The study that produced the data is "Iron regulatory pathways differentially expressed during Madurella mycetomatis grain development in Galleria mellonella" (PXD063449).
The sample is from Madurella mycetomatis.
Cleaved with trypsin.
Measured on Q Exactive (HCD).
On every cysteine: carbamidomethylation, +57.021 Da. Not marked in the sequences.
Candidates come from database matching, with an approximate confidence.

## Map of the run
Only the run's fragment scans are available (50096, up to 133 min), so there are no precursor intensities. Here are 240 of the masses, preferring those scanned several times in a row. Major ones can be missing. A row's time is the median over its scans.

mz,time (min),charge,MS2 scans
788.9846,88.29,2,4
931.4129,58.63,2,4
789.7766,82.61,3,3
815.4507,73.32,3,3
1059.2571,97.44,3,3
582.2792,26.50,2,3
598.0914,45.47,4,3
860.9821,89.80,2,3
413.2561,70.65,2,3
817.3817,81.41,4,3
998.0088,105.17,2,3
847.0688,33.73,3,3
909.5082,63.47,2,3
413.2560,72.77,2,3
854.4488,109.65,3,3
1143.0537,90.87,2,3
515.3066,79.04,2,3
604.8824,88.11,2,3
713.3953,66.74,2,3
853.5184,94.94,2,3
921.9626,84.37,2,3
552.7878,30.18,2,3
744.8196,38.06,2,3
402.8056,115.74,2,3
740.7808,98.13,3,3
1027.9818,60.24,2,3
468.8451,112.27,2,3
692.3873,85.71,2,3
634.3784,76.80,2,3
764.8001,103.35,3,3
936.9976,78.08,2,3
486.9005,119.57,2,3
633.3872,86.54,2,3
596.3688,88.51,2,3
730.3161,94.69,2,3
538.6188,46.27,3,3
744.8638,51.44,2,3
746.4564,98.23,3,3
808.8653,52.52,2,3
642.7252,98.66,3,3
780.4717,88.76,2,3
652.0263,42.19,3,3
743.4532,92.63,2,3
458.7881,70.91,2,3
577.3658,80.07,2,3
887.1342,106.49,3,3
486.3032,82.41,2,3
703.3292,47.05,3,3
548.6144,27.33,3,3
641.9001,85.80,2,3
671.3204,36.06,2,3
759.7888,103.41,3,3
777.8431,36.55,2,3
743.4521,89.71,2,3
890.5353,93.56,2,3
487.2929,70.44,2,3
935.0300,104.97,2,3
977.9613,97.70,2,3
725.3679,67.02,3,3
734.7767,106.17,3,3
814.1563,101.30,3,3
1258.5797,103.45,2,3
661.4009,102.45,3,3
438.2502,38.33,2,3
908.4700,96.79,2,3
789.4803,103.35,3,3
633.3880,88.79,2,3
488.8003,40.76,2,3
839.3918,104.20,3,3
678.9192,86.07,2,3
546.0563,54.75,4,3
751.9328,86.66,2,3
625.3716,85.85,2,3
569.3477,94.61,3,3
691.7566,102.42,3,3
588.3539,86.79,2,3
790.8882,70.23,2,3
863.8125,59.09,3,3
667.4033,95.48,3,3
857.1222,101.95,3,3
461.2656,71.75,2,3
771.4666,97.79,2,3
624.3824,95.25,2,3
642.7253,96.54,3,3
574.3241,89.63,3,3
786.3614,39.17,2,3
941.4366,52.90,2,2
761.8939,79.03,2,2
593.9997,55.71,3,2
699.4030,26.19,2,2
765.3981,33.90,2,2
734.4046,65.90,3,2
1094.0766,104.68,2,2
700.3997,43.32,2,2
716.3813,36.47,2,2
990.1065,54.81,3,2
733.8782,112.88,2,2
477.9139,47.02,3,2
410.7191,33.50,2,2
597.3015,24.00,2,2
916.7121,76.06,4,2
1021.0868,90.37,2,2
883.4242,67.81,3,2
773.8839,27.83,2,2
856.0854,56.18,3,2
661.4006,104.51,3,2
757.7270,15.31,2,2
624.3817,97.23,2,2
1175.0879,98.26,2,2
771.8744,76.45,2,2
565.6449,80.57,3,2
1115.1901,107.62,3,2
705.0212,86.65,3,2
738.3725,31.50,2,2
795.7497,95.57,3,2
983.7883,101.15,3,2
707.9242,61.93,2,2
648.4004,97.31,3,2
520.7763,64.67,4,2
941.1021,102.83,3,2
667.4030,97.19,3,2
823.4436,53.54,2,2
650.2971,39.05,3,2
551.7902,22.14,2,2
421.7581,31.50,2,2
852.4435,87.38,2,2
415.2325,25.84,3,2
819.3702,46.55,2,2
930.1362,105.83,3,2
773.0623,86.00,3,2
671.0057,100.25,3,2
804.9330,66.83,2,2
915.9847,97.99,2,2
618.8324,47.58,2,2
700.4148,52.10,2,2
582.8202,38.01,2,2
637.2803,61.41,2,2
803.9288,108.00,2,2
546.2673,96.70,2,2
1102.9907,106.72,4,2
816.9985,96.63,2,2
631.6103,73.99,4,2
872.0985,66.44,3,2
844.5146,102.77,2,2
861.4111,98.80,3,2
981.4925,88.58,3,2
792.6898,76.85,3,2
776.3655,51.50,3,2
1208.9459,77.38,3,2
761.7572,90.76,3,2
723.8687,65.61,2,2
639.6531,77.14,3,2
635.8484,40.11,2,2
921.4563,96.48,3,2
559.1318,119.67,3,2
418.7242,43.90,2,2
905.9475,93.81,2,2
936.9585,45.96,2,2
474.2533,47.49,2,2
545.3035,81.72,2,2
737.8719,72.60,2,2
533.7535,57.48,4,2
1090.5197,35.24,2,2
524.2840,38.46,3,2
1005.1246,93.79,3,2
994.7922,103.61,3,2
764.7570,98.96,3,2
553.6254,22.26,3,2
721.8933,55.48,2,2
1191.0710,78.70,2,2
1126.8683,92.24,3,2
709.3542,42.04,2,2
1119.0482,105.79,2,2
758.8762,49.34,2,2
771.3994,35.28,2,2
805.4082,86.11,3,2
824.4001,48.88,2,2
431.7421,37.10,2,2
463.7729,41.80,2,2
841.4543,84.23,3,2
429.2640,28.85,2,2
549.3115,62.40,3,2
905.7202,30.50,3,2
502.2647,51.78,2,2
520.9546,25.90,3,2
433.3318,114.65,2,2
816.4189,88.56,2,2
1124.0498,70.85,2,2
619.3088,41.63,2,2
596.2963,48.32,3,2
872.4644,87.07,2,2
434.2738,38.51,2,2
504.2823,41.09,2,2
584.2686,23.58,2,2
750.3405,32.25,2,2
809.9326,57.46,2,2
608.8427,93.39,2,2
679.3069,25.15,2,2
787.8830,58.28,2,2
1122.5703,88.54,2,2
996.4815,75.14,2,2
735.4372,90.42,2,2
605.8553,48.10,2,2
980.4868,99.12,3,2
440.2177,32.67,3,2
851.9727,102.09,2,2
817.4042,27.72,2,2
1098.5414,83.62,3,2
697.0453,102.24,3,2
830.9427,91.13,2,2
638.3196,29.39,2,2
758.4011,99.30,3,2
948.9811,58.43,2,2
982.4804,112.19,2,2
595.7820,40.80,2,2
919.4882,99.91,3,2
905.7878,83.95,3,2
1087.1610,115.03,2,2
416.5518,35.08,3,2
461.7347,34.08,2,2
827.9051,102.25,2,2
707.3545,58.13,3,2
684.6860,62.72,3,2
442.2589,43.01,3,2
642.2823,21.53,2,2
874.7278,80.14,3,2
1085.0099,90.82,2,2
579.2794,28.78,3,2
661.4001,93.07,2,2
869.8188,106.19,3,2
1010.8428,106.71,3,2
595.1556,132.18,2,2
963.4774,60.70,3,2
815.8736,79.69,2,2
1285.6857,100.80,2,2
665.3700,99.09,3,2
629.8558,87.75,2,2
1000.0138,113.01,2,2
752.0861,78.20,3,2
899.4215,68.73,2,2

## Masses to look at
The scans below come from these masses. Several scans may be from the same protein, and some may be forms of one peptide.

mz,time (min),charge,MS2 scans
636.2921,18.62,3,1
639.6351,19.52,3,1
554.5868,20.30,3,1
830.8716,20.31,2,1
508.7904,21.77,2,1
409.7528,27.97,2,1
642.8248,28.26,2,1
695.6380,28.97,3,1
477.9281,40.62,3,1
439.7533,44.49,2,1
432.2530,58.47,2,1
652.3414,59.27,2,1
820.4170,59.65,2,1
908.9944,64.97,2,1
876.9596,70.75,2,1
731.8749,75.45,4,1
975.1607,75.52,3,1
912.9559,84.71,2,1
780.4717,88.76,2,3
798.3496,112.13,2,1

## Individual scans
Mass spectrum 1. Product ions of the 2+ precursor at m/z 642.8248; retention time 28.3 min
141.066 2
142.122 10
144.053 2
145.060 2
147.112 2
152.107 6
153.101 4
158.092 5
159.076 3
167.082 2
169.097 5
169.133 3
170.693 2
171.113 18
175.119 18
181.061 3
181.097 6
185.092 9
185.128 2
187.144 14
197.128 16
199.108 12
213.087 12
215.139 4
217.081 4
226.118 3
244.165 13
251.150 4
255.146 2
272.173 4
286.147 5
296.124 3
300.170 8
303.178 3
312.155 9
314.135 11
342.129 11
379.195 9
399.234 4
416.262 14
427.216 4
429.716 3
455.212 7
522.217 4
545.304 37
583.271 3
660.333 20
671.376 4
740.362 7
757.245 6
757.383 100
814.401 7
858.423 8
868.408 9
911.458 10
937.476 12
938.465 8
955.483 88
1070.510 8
Labelled peaks: 175.119 (y1 +R) | 303.178 (y2 +Q) | 416.262 (y3 +L) | 545.304 (y4 +E) | 660.333 (y5 +D) | 757.383 (y6 +P) | 379.195 (y6++) | 858.423 (y7 +T) | 429.716 (y7++) | 955.483 (y8 +P) | 1070.510 (y9 +D) | 215.139 (b2 +LT) | 427.216 (b4 +DP) | 158.092 (y1-NH3) | 286.147 (y2-NH3) | 399.234 (y3-NH3) | 740.362 (y6-NH3) | 937.476 (y8-H2O) | 938.465 (y8-NH3) | 197.128 (b2-H2O) | 312.155 (b3-H2O) | 187.144 (a2) | 171.113 (PT-CO internal) | 181.097 (PT-H2O internal) | 185.092 (DP-CO internal) | 199.108 (PT internal) | 213.087 (DP internal) | 217.081 (TD internal) | 296.124 (TDP-H2O internal) | 314.135 (TDP internal) | 342.129 (PDE internal) | 455.212 (PDEL internal) | 583.271 (PDELQ internal)
Best match: LTDPTPDELQR
Estimated probability: 0.99
From: Class E vacuolar protein-sorting machinery protein HSE1 (MMYC01_210049, A0A175VNY3)

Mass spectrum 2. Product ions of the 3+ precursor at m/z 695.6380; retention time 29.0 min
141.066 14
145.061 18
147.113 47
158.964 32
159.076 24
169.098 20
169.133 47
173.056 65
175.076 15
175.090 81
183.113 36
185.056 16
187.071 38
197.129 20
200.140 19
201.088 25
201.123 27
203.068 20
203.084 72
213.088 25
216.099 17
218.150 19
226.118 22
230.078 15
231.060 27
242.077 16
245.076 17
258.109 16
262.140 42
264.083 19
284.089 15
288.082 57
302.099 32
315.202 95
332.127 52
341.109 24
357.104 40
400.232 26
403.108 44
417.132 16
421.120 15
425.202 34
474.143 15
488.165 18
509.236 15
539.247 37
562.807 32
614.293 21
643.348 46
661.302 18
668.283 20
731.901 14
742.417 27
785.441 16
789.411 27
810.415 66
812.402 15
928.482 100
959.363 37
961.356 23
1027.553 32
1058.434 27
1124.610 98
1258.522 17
Labelled peaks: 147.113 (y1 +K) | 218.150 (y2 +A) | 315.202 (y3 +P) | 643.348 (y6 +GRD) | 742.417 (y7 +V) | 928.482 (y9 +GE) | 1027.553 (y10 +V) | 1124.610 (y11 +P) | 562.807 (y11++) | 173.056 (b2 +N(deam)G) | 288.082 (b3 +D) | 403.108 (b4 +D) | 474.143 (b5 +A) | 200.140 (y2-H2O) | 201.123 (y2-NH3) | 145.061 (a2) | 258.109 (DAA internal) | 302.099 (DDA internal)
Best match: N(deam)GDDAADEGDPVGEVGRDPAK
Estimated probability: 0.98
From: N-terminal acetyltransferase A complex catalytic subunit ard1 (MMYC01_201128, A0A175WDU4)

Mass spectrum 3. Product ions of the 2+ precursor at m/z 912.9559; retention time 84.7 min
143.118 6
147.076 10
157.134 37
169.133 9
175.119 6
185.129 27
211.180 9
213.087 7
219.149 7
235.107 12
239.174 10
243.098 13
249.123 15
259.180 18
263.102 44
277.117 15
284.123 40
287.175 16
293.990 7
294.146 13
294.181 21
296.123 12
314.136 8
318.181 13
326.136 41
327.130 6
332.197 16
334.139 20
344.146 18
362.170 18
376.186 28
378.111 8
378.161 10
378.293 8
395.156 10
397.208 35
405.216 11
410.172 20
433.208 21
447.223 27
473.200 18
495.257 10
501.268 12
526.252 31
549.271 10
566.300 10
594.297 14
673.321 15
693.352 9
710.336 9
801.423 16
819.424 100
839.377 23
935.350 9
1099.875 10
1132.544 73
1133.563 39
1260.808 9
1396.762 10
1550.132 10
Labelled peaks: 294.181 (y2 +FK) | 819.424 (y7) | 1132.544 (y10 +PSE) | 185.129 (b2 +AL) | 332.197 (b3 +F) | 447.223 (b4 +D) | 594.297 (b5 +F) | 693.352 (b6 +V) | 405.216 (y3-H2O) | 801.423 (y7-H2O) | 157.134 (a2) | 566.300 (a5) | 284.123 (EPG internal) | 296.123 (PSE-H2O internal) | 314.136 (PSE internal) | 362.170 (DFV internal) | 376.186 (LFD internal) | 397.208 (PGEL internal) | 410.172 (FDF internal) | 526.252 (PGELE internal) | 673.321 (PGELEF internal)
Best match: ALFDFVPSEPGELEFK
Estimated probability: 0.90
From: Class E vacuolar protein-sorting machinery protein HSE1 (MMYC01_210049, A0A175VNY3)

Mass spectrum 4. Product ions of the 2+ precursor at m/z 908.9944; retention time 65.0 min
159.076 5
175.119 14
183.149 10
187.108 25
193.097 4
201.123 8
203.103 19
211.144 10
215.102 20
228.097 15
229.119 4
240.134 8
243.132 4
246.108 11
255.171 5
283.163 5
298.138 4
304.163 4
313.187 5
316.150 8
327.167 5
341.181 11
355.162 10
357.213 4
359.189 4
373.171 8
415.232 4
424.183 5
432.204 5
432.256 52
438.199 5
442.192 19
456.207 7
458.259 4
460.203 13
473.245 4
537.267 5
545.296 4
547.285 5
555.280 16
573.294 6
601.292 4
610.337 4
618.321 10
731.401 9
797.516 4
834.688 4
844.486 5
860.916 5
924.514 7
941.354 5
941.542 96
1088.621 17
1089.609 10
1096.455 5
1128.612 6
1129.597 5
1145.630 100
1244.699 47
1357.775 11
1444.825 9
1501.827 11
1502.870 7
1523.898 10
Labelled peaks: 175.119 (y1 +R) | 1244.699 (y11) | 1357.775 (y12 +L) | 1444.825 (y13 +S) | 373.171 (b4) | 460.203 (b5 +S) | 573.294 (b6 +L) | 355.162 (b4-H2O) | 442.192 (b5-H2O) | 555.280 (b6-H2O) | 545.296 (a6)
Best match: SPSTSLGKPEYIAPITR
Estimated probability: 0.70
Competing matches: something unlisted (0.30)
From: Uncharacterized protein (MMYC01_203175, A0A175W2M6), if the peptide is right

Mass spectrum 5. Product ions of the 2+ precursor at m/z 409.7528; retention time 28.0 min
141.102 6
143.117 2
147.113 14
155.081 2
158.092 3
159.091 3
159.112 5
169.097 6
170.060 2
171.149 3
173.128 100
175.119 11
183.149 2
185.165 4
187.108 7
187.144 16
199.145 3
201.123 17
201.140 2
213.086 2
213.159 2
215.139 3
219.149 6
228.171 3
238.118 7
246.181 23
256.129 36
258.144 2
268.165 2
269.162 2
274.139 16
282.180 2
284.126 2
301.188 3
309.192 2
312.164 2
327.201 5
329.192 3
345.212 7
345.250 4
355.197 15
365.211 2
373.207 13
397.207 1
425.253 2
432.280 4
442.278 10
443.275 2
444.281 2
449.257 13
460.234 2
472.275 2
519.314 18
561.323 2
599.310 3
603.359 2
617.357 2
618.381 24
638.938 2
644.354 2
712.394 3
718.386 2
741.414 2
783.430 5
Labelled peaks: 147.113 (y1 +K) | 246.181 (y2 +V) | 345.250 (y3 +V) | 432.280 (y4 +S) | 519.314 (y5 +S) | 618.381 (y6 +V) | 201.123 (b2 +SL) | 228.171 (y2-H2O) | 282.180 (b3-H2O) | 173.128 (a2) | 159.112 (VS-CO internal) | 169.097 (VS-H2O internal) | 171.149 (VV-CO internal) | 185.165 (LV-CO internal) | 187.108 (VS internal) | 199.145 (VV internal) | 213.159 (LV internal) | 256.129 (VSS-H2O internal) | 274.139 (VSS internal) | 373.207 (VSSV internal)
Best match: SLVSSVVK
Estimated probability: 0.99
From: Cytochrome b-c1 complex subunit 7 (MMYC01_201122, A0A175WE92)

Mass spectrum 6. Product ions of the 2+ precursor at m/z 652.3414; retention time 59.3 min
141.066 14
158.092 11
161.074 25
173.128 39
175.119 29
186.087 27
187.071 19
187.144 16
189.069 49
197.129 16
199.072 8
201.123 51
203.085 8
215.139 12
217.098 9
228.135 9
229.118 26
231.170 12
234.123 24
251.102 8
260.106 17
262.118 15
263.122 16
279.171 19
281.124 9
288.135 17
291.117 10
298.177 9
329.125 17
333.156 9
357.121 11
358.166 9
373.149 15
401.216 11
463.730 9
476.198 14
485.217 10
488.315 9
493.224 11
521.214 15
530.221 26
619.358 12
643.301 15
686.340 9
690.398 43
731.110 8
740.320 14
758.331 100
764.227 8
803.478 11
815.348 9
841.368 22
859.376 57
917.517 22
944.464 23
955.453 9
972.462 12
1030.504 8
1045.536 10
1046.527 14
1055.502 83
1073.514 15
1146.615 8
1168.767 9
Labelled peaks: 231.170 (y2 +VL) | 530.221 (b4) | 643.301 (b5 +L) | 758.331 (b6 +D) | 859.376 (b7 +T) | 972.462 (b8 +L) | 1073.514 (b9 +T) | 740.320 (b6-H2O) | 841.368 (b7-H2O) | 1055.502 (b9-H2O) | 944.464 (a8)
Best match: EREDLDTLTVL
Estimated probability: 0.99
From: Cytochrome b-c1 complex subunit 7 (MMYC01_201122, A0A175WE92)

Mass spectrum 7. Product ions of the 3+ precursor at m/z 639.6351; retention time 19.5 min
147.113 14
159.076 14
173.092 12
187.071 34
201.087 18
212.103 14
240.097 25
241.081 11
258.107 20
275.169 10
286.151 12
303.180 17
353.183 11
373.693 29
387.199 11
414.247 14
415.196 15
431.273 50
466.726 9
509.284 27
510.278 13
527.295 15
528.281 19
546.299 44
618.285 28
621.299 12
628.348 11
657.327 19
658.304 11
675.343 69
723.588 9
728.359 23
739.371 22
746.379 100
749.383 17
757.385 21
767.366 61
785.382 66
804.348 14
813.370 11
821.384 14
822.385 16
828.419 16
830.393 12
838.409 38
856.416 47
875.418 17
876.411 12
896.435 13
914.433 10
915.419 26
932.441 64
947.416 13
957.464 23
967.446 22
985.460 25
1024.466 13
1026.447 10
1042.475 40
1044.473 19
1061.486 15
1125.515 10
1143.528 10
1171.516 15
Labelled peaks: 147.113 (y1 +K) | 275.169 (y2 +Q) | 431.273 (y3 +R) | 546.299 (y4 +D) | 675.343 (y5 +E) | 746.379 (y6 +A) | 373.693 (y6++) | 875.418 (y7 +E) | 932.441 (y8 +G) | 466.726 (y8++) | 1061.486 (y9 +E) | 830.393 (y14++) | 258.107 (b2 +EQ) | 527.295 (b4 +LR) | 785.382 (b6 +EE) | 856.416 (b7 +A) | 985.460 (b8 +E) | 1042.475 (b9 +G) | 1171.516 (b10 +E) | 414.247 (y3-NH3) | 528.281 (y4-H2O) | 657.327 (y5-H2O) | 658.304 (y5-NH3) | 728.359 (y6-H2O) | 914.433 (y8-H2O) | 915.419 (y8-NH3) | 1044.473 (y9-NH3) | 821.384 (y14-H2O++) | 240.097 (b2-H2O) | 241.081 (b2-NH3) | 353.183 (b3-H2O) | 509.284 (b4-H2O) | 767.366 (b6-H2O) | 838.409 (b7-H2O) | 967.446 (b8-H2O) | 1024.466 (b9-H2O) | 757.385 (a6) | 828.419 (a7) | 957.464 (a8) | 1143.528 (a10) | 159.076 (EG-CO internal) | 173.092 (EA-CO internal) | 187.071 (EG internal) | 201.087 (EA internal) | 286.151 (RE internal) | 415.196 (REE internal)
Best match: EQLREEAEGEAEDRQK
Estimated probability: 0.99
From: N-terminal acetyltransferase A complex catalytic subunit ard1 (MMYC01_201128, A0A175WDU4)

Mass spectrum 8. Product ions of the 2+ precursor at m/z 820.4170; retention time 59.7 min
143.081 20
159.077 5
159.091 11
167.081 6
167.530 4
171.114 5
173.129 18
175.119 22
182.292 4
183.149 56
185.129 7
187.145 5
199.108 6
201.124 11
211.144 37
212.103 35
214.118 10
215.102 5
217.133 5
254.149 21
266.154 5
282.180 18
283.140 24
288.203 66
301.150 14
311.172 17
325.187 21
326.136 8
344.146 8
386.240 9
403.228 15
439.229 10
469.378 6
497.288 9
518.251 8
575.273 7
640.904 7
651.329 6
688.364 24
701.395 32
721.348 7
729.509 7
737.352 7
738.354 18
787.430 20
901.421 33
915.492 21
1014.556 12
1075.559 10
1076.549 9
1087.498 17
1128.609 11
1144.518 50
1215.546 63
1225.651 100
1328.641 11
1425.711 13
Labelled peaks: 175.119 (y1 +R) | 651.329 (y6) | 738.354 (y7 +S) | 901.421 (y8 +Y) | 1087.498 (y9 +W) | 1144.518 (y10 +G) | 1215.546 (y11 +A) | 1328.641 (y12 +L) | 187.145 (a2) | 282.180 (PLA internal) | 159.091 (W immonium)
Best match: LTPLAGWYSNAAGYR
Estimated probability: 0.99
From: Cytochrome b-c1 complex subunit 7 (MMYC01_201122, A0A175WE92)

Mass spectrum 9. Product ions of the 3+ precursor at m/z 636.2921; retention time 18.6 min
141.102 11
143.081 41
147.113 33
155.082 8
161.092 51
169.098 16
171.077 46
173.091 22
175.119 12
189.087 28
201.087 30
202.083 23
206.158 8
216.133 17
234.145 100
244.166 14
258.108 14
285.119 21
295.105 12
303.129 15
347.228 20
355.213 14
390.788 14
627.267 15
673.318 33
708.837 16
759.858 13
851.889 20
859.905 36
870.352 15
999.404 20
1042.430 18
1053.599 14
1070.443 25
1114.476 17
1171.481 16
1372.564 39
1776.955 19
Labelled peaks: 147.113 (y1 +K) | 234.145 (y2 +S) | 347.228 (y3 +I) | 673.318 (y11++) | 708.837 (y12++ +A) | 859.905 (y15++ +SNT) | 189.087 (b2 +ST) | 216.133 (y2-H2O) | 171.077 (b2-H2O) | 258.108 (b3-H2O) | 1171.481 (b11-NH3) | 161.092 (a2) | 141.102 (AP-CO internal) | 155.082 (TA-H2O internal) | 169.098 (AP internal) | 173.091 (TA internal) | 202.083 (SN internal) | 285.119 (TSN-H2O internal) | 303.129 (TSN internal)
Best match: STSNTAPREEDNEEISK
Estimated probability: 0.90
From: Class E vacuolar protein-sorting machinery protein HSE1 (MMYC01_210049, A0A175VNY3)

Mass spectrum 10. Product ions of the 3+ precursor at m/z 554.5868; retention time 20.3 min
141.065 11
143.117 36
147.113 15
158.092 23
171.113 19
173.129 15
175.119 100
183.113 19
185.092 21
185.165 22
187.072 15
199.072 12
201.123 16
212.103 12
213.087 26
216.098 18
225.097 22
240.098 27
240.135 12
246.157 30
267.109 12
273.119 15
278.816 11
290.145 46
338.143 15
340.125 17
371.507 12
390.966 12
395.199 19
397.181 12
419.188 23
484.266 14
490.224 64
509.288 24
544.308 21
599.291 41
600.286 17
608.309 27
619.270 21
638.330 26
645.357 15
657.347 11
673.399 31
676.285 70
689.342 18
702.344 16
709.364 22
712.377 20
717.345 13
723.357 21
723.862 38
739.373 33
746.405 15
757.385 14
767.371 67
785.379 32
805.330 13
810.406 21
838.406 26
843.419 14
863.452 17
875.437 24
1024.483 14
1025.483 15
Labelled peaks: 175.119 (y1 +R) | 290.145 (y2 +D) | 419.188 (y3 +E) | 490.224 (y4 +A) | 619.270 (y5 +E) | 676.285 (y6 +G) | 805.330 (y7 +E) | 785.379 (b6) | 158.092 (y1-NH3) | 273.119 (y2-NH3) | 240.098 (b2-H2O) | 509.288 (b4-H2O) | 638.330 (b5-H2O) | 767.371 (b6-H2O) | 838.406 (b7-H2O) | 757.385 (a6)
Best match: EQLREEAEGEAEDR via the M+1 peak
Estimated probability: 0.99
From: N-terminal acetyltransferase A complex catalytic subunit ard1 (MMYC01_201128, A0A175WDU4)

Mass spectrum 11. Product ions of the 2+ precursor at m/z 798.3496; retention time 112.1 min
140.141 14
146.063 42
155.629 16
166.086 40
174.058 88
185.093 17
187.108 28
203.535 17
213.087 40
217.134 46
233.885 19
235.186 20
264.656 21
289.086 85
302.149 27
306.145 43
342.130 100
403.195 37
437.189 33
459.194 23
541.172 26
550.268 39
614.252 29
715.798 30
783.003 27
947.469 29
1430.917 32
Labelled peaks: nothing assigned
Best match: no peptide assigned

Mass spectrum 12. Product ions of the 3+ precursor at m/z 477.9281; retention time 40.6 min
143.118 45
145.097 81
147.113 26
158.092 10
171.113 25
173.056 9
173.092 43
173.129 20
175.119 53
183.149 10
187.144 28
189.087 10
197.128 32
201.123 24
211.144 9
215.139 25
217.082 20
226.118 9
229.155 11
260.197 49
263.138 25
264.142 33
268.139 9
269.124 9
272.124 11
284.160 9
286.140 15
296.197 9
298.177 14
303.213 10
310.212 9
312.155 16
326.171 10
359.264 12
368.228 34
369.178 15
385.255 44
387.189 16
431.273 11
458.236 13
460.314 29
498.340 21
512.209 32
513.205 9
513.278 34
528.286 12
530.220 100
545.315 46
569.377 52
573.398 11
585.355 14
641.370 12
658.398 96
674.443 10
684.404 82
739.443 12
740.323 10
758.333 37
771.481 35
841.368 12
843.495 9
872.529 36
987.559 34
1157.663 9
Compared with scan 6, this peptide measures about 128.09 Da heavier. Recurring here: that scan's b4 and b6. Moved by the same mass: scan 6's y2 to 359.264 (y3 here).
Labelled peaks: 147.113 (y1 +K) | 260.197 (y2 +L) | 359.264 (y3 +V) | 460.314 (y4 +T) | 573.398 (y5 +L) | 674.443 (y6 +T) | 530.220 (b4) | 758.333 (b6 +LD) | 268.139 (b2-H2O) | 269.124 (b2-NH3) | 512.209 (b4-H2O) | 740.323 (b6-H2O) | 841.368 (b7-H2O)
Best match: EREDLDTLTVLK
Estimated probability: 0.99
From: Cytochrome b-c1 complex subunit 7 (MMYC01_201122, A0A175WE92)

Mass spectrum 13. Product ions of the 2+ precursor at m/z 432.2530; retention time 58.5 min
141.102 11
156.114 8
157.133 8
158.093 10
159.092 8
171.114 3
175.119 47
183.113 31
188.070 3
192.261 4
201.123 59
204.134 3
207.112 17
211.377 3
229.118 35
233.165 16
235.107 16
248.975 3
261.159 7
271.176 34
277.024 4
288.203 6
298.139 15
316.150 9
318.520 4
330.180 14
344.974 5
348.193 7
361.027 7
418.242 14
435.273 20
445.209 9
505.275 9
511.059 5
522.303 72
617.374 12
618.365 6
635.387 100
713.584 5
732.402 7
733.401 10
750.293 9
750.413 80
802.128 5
Labelled peaks: 175.119 (y1 +R) | 288.203 (y2 +I) | 435.273 (y3 +F) | 522.303 (y4 +S) | 635.387 (y5 +L) | 750.413 (y6 +D) | 229.118 (b2 +LD) | 158.093 (y1-NH3) | 271.176 (y2-NH3) | 418.242 (y3-NH3) | 505.275 (y4-NH3) | 617.374 (y5-H2O) | 618.365 (y5-NH3) | 732.402 (y6-H2O) | 201.123 (a2) | 207.112 (SF-CO internal) | 233.165 (FI-CO internal) | 235.107 (SF internal) | 261.159 (FI internal) | 298.139 (DLS-H2O internal) | 316.150 (DLS internal) | 330.180 (LSF-H2O internal) | 348.193 (LSF internal)
Best match: LDLSFIR
Estimated probability: 0.99
From: N-terminal acetyltransferase A complex catalytic subunit ard1 (MMYC01_201128, A0A175WDU4)

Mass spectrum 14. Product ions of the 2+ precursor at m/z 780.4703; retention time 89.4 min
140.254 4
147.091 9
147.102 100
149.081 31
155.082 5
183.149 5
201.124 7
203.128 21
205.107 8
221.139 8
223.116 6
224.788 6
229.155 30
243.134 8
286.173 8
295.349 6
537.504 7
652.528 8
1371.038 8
Labelled peaks: nothing assigned
Best match: no peptide assigned

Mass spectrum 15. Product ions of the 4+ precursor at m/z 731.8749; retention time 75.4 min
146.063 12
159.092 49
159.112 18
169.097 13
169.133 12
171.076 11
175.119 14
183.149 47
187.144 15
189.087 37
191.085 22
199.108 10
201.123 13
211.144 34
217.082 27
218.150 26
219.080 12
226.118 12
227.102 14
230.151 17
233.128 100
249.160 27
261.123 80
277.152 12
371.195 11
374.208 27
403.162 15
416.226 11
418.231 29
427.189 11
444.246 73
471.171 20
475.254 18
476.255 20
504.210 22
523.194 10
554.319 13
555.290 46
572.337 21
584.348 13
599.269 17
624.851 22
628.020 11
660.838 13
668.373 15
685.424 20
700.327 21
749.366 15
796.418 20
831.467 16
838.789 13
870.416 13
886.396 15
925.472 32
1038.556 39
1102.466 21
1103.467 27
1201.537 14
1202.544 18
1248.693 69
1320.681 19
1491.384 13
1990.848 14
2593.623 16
Labelled peaks: 218.150 (y2 +AK) | 418.231 (y4 +AE) | 555.290 (y5 +H) | 668.373 (y6 +L) | 925.472 (y8 +EQ) | 1038.556 (y9 +L) | 1248.693 (y11 +PI) | 624.851 (y11++) | 217.082 (b2 +SE) | 403.162 (b3 +W) | 504.210 (b4 +T) | 1102.466 (b9) | 1201.537 (b10 +V) | 201.123 (y2-NH3) | 189.087 (a2) | 371.195 (LEQ internal) | 374.208 (PYL internal) | 416.226 (WTK internal) | 471.171 (PEED internal) | 475.254 (PYLT internal) | 159.092 (W immonium) | 1103.467 (b9 13C) | 1202.544 (b10 13C)
Best match: SEWTKPEEDVPYLTPILEQLHAEAK via the M+1 peak
Estimated probability: 0.99
From: Cytochrome b-c1 complex subunit 7 (MMYC01_201122, A0A175WE92)

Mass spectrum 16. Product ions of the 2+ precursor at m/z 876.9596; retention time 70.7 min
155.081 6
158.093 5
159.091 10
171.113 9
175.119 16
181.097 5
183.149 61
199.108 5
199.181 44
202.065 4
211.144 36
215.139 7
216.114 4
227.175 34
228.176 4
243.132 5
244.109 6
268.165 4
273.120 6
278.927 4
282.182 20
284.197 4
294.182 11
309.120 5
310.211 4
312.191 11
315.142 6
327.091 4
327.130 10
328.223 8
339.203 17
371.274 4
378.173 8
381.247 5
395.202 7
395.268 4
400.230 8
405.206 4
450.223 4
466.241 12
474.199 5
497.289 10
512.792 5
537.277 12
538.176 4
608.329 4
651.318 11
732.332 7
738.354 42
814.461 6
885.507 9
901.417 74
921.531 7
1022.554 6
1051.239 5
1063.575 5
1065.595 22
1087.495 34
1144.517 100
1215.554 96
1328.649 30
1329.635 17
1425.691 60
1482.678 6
Compared with scan 8, the neutral mass is about 113.09 Da heavier. Recurring here: that scan's y1, y6, y7, y8, y9, y10, y11 and y12.
Labelled peaks: 175.119 (y1 +R) | 395.202 (y3 +GY) | 466.241 (y4 +A) | 537.277 (y5 +A) | 651.318 (y6 +N) | 738.354 (y7 +S) | 901.417 (y8 +Y) | 1087.495 (y9 +W) | 1144.517 (y10 +G) | 1215.554 (y11 +A) | 1328.649 (y12 +L) | 1425.691 (y13 +P) | 227.175 (b2 +LL) | 328.223 (b3 +T) | 158.093 (y1-NH3) | 378.173 (y3-NH3) | 310.211 (b3-H2O) | 199.181 (a2) | 171.113 (TP-CO internal) | 181.097 (TP-H2O internal) | 183.149 (PL-CO internal) | 199.108 (TP internal) | 211.144 (PL internal) | 215.139 (LT internal) | 216.114 (GW-CO internal) | 244.109 (GW internal) | 273.120 (SNA internal) | 282.182 (PLA internal) | 294.182 (LTP-H2O internal) | 312.191 (LTP internal) | 315.142 (AGW internal) | 339.203 (PLAG internal) | 159.091 (W immonium)
Best match: LLTPLAGWYSNAAGYR
Estimated probability: 0.99
From: Cytochrome b-c1 complex subunit 7 (MMYC01_201122, A0A175WE92)

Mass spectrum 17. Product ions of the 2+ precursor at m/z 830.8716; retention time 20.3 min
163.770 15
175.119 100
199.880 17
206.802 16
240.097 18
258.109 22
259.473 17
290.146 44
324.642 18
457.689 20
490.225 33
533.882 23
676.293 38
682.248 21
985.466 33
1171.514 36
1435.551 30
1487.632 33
Against scan 7, the neutral mass is about 256.15 Da lighter. Recurring here: that scan's b2, b8 and b10. Moved by the same mass: scan 7's y3 to 175.119 (y1 here), y4 to 290.146 (y2 here), y6 to 490.225 (y4 here), y8 to 676.293 (y6 here).
Labelled peaks: 175.119 (y1 +R) | 290.146 (y2 +D) | 490.225 (y4 +AE) | 676.293 (y6 +GE) | 258.109 (b2 +EQ) | 985.466 (b8) | 1171.514 (b10 +GE) | 240.097 (b2-H2O)
Best match: EQLREEAEGEAEDR
Estimated probability: 0.90
From: N-terminal acetyltransferase A complex catalytic subunit ard1 (MMYC01_201128, A0A175WDU4)

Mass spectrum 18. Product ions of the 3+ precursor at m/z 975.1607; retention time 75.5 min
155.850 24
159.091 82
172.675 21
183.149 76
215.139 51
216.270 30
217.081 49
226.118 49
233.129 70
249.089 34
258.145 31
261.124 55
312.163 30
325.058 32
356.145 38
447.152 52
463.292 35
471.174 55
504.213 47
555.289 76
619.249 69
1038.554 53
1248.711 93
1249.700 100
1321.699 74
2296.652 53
Labelled peaks: 555.289 (y5) | 1038.554 (y9) | 1248.711 (y11 +PI) | 217.081 (b2 +SE) | 504.213 (b4 +WT) | 356.145 (PEE internal) | 471.174 (PEED internal) | 159.091 (W immonium)
Best match: SEWTKPEEDVPYLTPILEQLHAEAK
Estimated probability: 0.60
Competing matches: something unlisted (0.40)
From: Cytochrome b-c1 complex subunit 7 (MMYC01_201122, A0A175WE92), if the peptide is right

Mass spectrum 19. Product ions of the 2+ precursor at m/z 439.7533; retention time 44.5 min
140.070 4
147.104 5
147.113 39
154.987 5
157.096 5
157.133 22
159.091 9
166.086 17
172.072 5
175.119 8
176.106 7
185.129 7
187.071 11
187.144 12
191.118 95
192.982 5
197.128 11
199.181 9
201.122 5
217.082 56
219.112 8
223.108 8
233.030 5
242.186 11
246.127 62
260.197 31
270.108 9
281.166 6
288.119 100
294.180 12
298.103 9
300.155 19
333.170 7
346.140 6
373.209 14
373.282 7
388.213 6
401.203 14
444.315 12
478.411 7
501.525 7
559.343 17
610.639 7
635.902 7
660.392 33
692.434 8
Labelled peaks: 147.113 (y1 +K) | 260.197 (y2 +L) | 373.282 (y3 +L) | 444.315 (y4 +A) | 559.343 (y5 +D) | 660.392 (y6 +T) | 219.112 (b2 +AF) | 242.186 (y2-H2O) | 191.118 (a2) | 270.108 (TDA-H2O internal) | 288.119 (TDA internal) | 300.155 (DAL internal) | 401.203 (TDAL internal)
Best match: AFTDALLK
Estimated probability: 0.99
From: Class E vacuolar protein-sorting machinery protein HSE1 (MMYC01_210049, A0A175VNY3)

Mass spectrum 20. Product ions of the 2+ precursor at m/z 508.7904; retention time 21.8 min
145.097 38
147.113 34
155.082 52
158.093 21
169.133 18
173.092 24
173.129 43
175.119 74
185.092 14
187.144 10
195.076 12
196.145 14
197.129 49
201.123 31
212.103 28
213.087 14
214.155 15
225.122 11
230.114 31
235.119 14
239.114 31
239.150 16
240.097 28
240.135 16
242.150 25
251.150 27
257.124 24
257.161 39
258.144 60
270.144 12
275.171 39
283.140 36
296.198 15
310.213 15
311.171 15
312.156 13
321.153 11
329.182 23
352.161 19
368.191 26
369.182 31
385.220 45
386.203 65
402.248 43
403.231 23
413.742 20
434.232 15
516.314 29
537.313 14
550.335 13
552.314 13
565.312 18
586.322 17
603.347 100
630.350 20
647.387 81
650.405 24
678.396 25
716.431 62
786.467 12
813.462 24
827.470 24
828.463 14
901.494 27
Labelled peaks: 147.113 (y1 +K) | 275.171 (y2 +Q) | 403.231 (y3 +Q) | 516.314 (y4 +L) | 603.347 (y5 +S) | 716.431 (y6 +L) | 173.092 (b2 +AT) | 257.161 (y2-H2O) | 258.144 (y2-NH3) | 385.220 (y3-H2O) | 386.203 (y3-NH3) | 586.322 (y5-NH3) | 827.470 (y7-NH3) | 413.742 (y7-H2O++) | 155.082 (b2-H2O) | 283.140 (b3-H2O) | 145.097 (a2) | 311.171 (QLS-H2O internal) | 329.182 (QLS internal)
Best match: ATQLSLQQK
Estimated probability: 0.99
From: Cytochrome b-c1 complex subunit 7 (MMYC01_201122, A0A175WE92)

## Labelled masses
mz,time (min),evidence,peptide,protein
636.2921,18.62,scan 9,STSNTAPREEDNEEISK,Class E vacuolar protein-sorting machinery protein HSE1 (A0A175VNY3)
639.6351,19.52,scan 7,EQLREEAEGEAEDRQK,N-terminal acetyltransferase A complex catalytic subunit ard1 (A0A175WDU4)
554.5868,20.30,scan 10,EQLREEAEGEAEDR via the M+1 peak,N-terminal acetyltransferase A complex catalytic subunit ard1 (A0A175WDU4)
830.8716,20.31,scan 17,EQLREEAEGEAEDR,N-terminal acetyltransferase A complex catalytic subunit ard1 (A0A175WDU4)
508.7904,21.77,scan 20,ATQLSLQQK,Cytochrome b-c1 complex subunit 7 (A0A175WE92)
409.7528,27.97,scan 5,SLVSSVVK,Cytochrome b-c1 complex subunit 7 (A0A175WE92)
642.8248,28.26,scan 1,LTDPTPDELQR,Class E vacuolar protein-sorting machinery protein HSE1 (A0A175VNY3)
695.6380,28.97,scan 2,N(deam)GDDAADEGDPVGEVGRDPAK,N-terminal acetyltransferase A complex catalytic subunit ard1 (A0A175WDU4)
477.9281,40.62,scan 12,EREDLDTLTVLK,Cytochrome b-c1 complex subunit 7 (A0A175WE92)
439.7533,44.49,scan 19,AFTDALLK,Class E vacuolar protein-sorting machinery protein HSE1 (A0A175VNY3)
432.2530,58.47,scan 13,LDLSFIR,N-terminal acetyltransferase A complex catalytic subunit ard1 (A0A175WDU4)
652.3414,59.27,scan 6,EREDLDTLTVL,Cytochrome b-c1 complex subunit 7 (A0A175WE92)
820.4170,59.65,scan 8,LTPLAGWYSNAAGYR,Cytochrome b-c1 complex subunit 7 (A0A175WE92)
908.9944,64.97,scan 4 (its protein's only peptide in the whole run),SPSTSLGKPEYIAPITR (uncertain),"Uncharacterized protein (A0A175W2M6), if the peptide is right (rests on one peptide)"
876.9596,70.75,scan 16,LLTPLAGWYSNAAGYR,Cytochrome b-c1 complex subunit 7 (A0A175WE92)
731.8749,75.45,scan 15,SEWTKPEEDVPYLTPILEQLHAEAK via the M+1 peak,Cytochrome b-c1 complex subunit 7 (A0A175WE92)
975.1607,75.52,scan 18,SEWTKPEEDVPYLTPILEQLHAEAK (uncertain),"Cytochrome b-c1 complex subunit 7 (A0A175WE92), if the peptide is right"
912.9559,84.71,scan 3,ALFDFVPSEPGELEFK,Class E vacuolar protein-sorting machinery protein HSE1 (A0A175VNY3)
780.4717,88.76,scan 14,unassigned,-
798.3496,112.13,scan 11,unassigned,-

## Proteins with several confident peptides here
- Scans 1, 3, 9 and 19: 4 peptides of Class E vacuolar protein-sorting machinery protein HSE1 (MMYC01_210049, A0A175VNY3). These scans cover residues 89-96, 229-244, 279-289 and 312-328 of its 729 residues.
- Scans 2, 7, 10, 13 and 17: 4 peptides of N-terminal acetyltransferase A complex catalytic subunit ard1 (MMYC01_201128, A0A175WDU4). These scans cover residues 159-181 and 200-220 of its 250 residues.
- Scans 5, 6, 8, 12, 15, 16 and 20: 7 peptides of Cytochrome b-c1 complex subunit 7 (MMYC01_201122, A0A175WE92). These scans cover residues 6-13, 20-35, 74-82 and 87-123 of its 125 residues. Scan 18 may belong here too.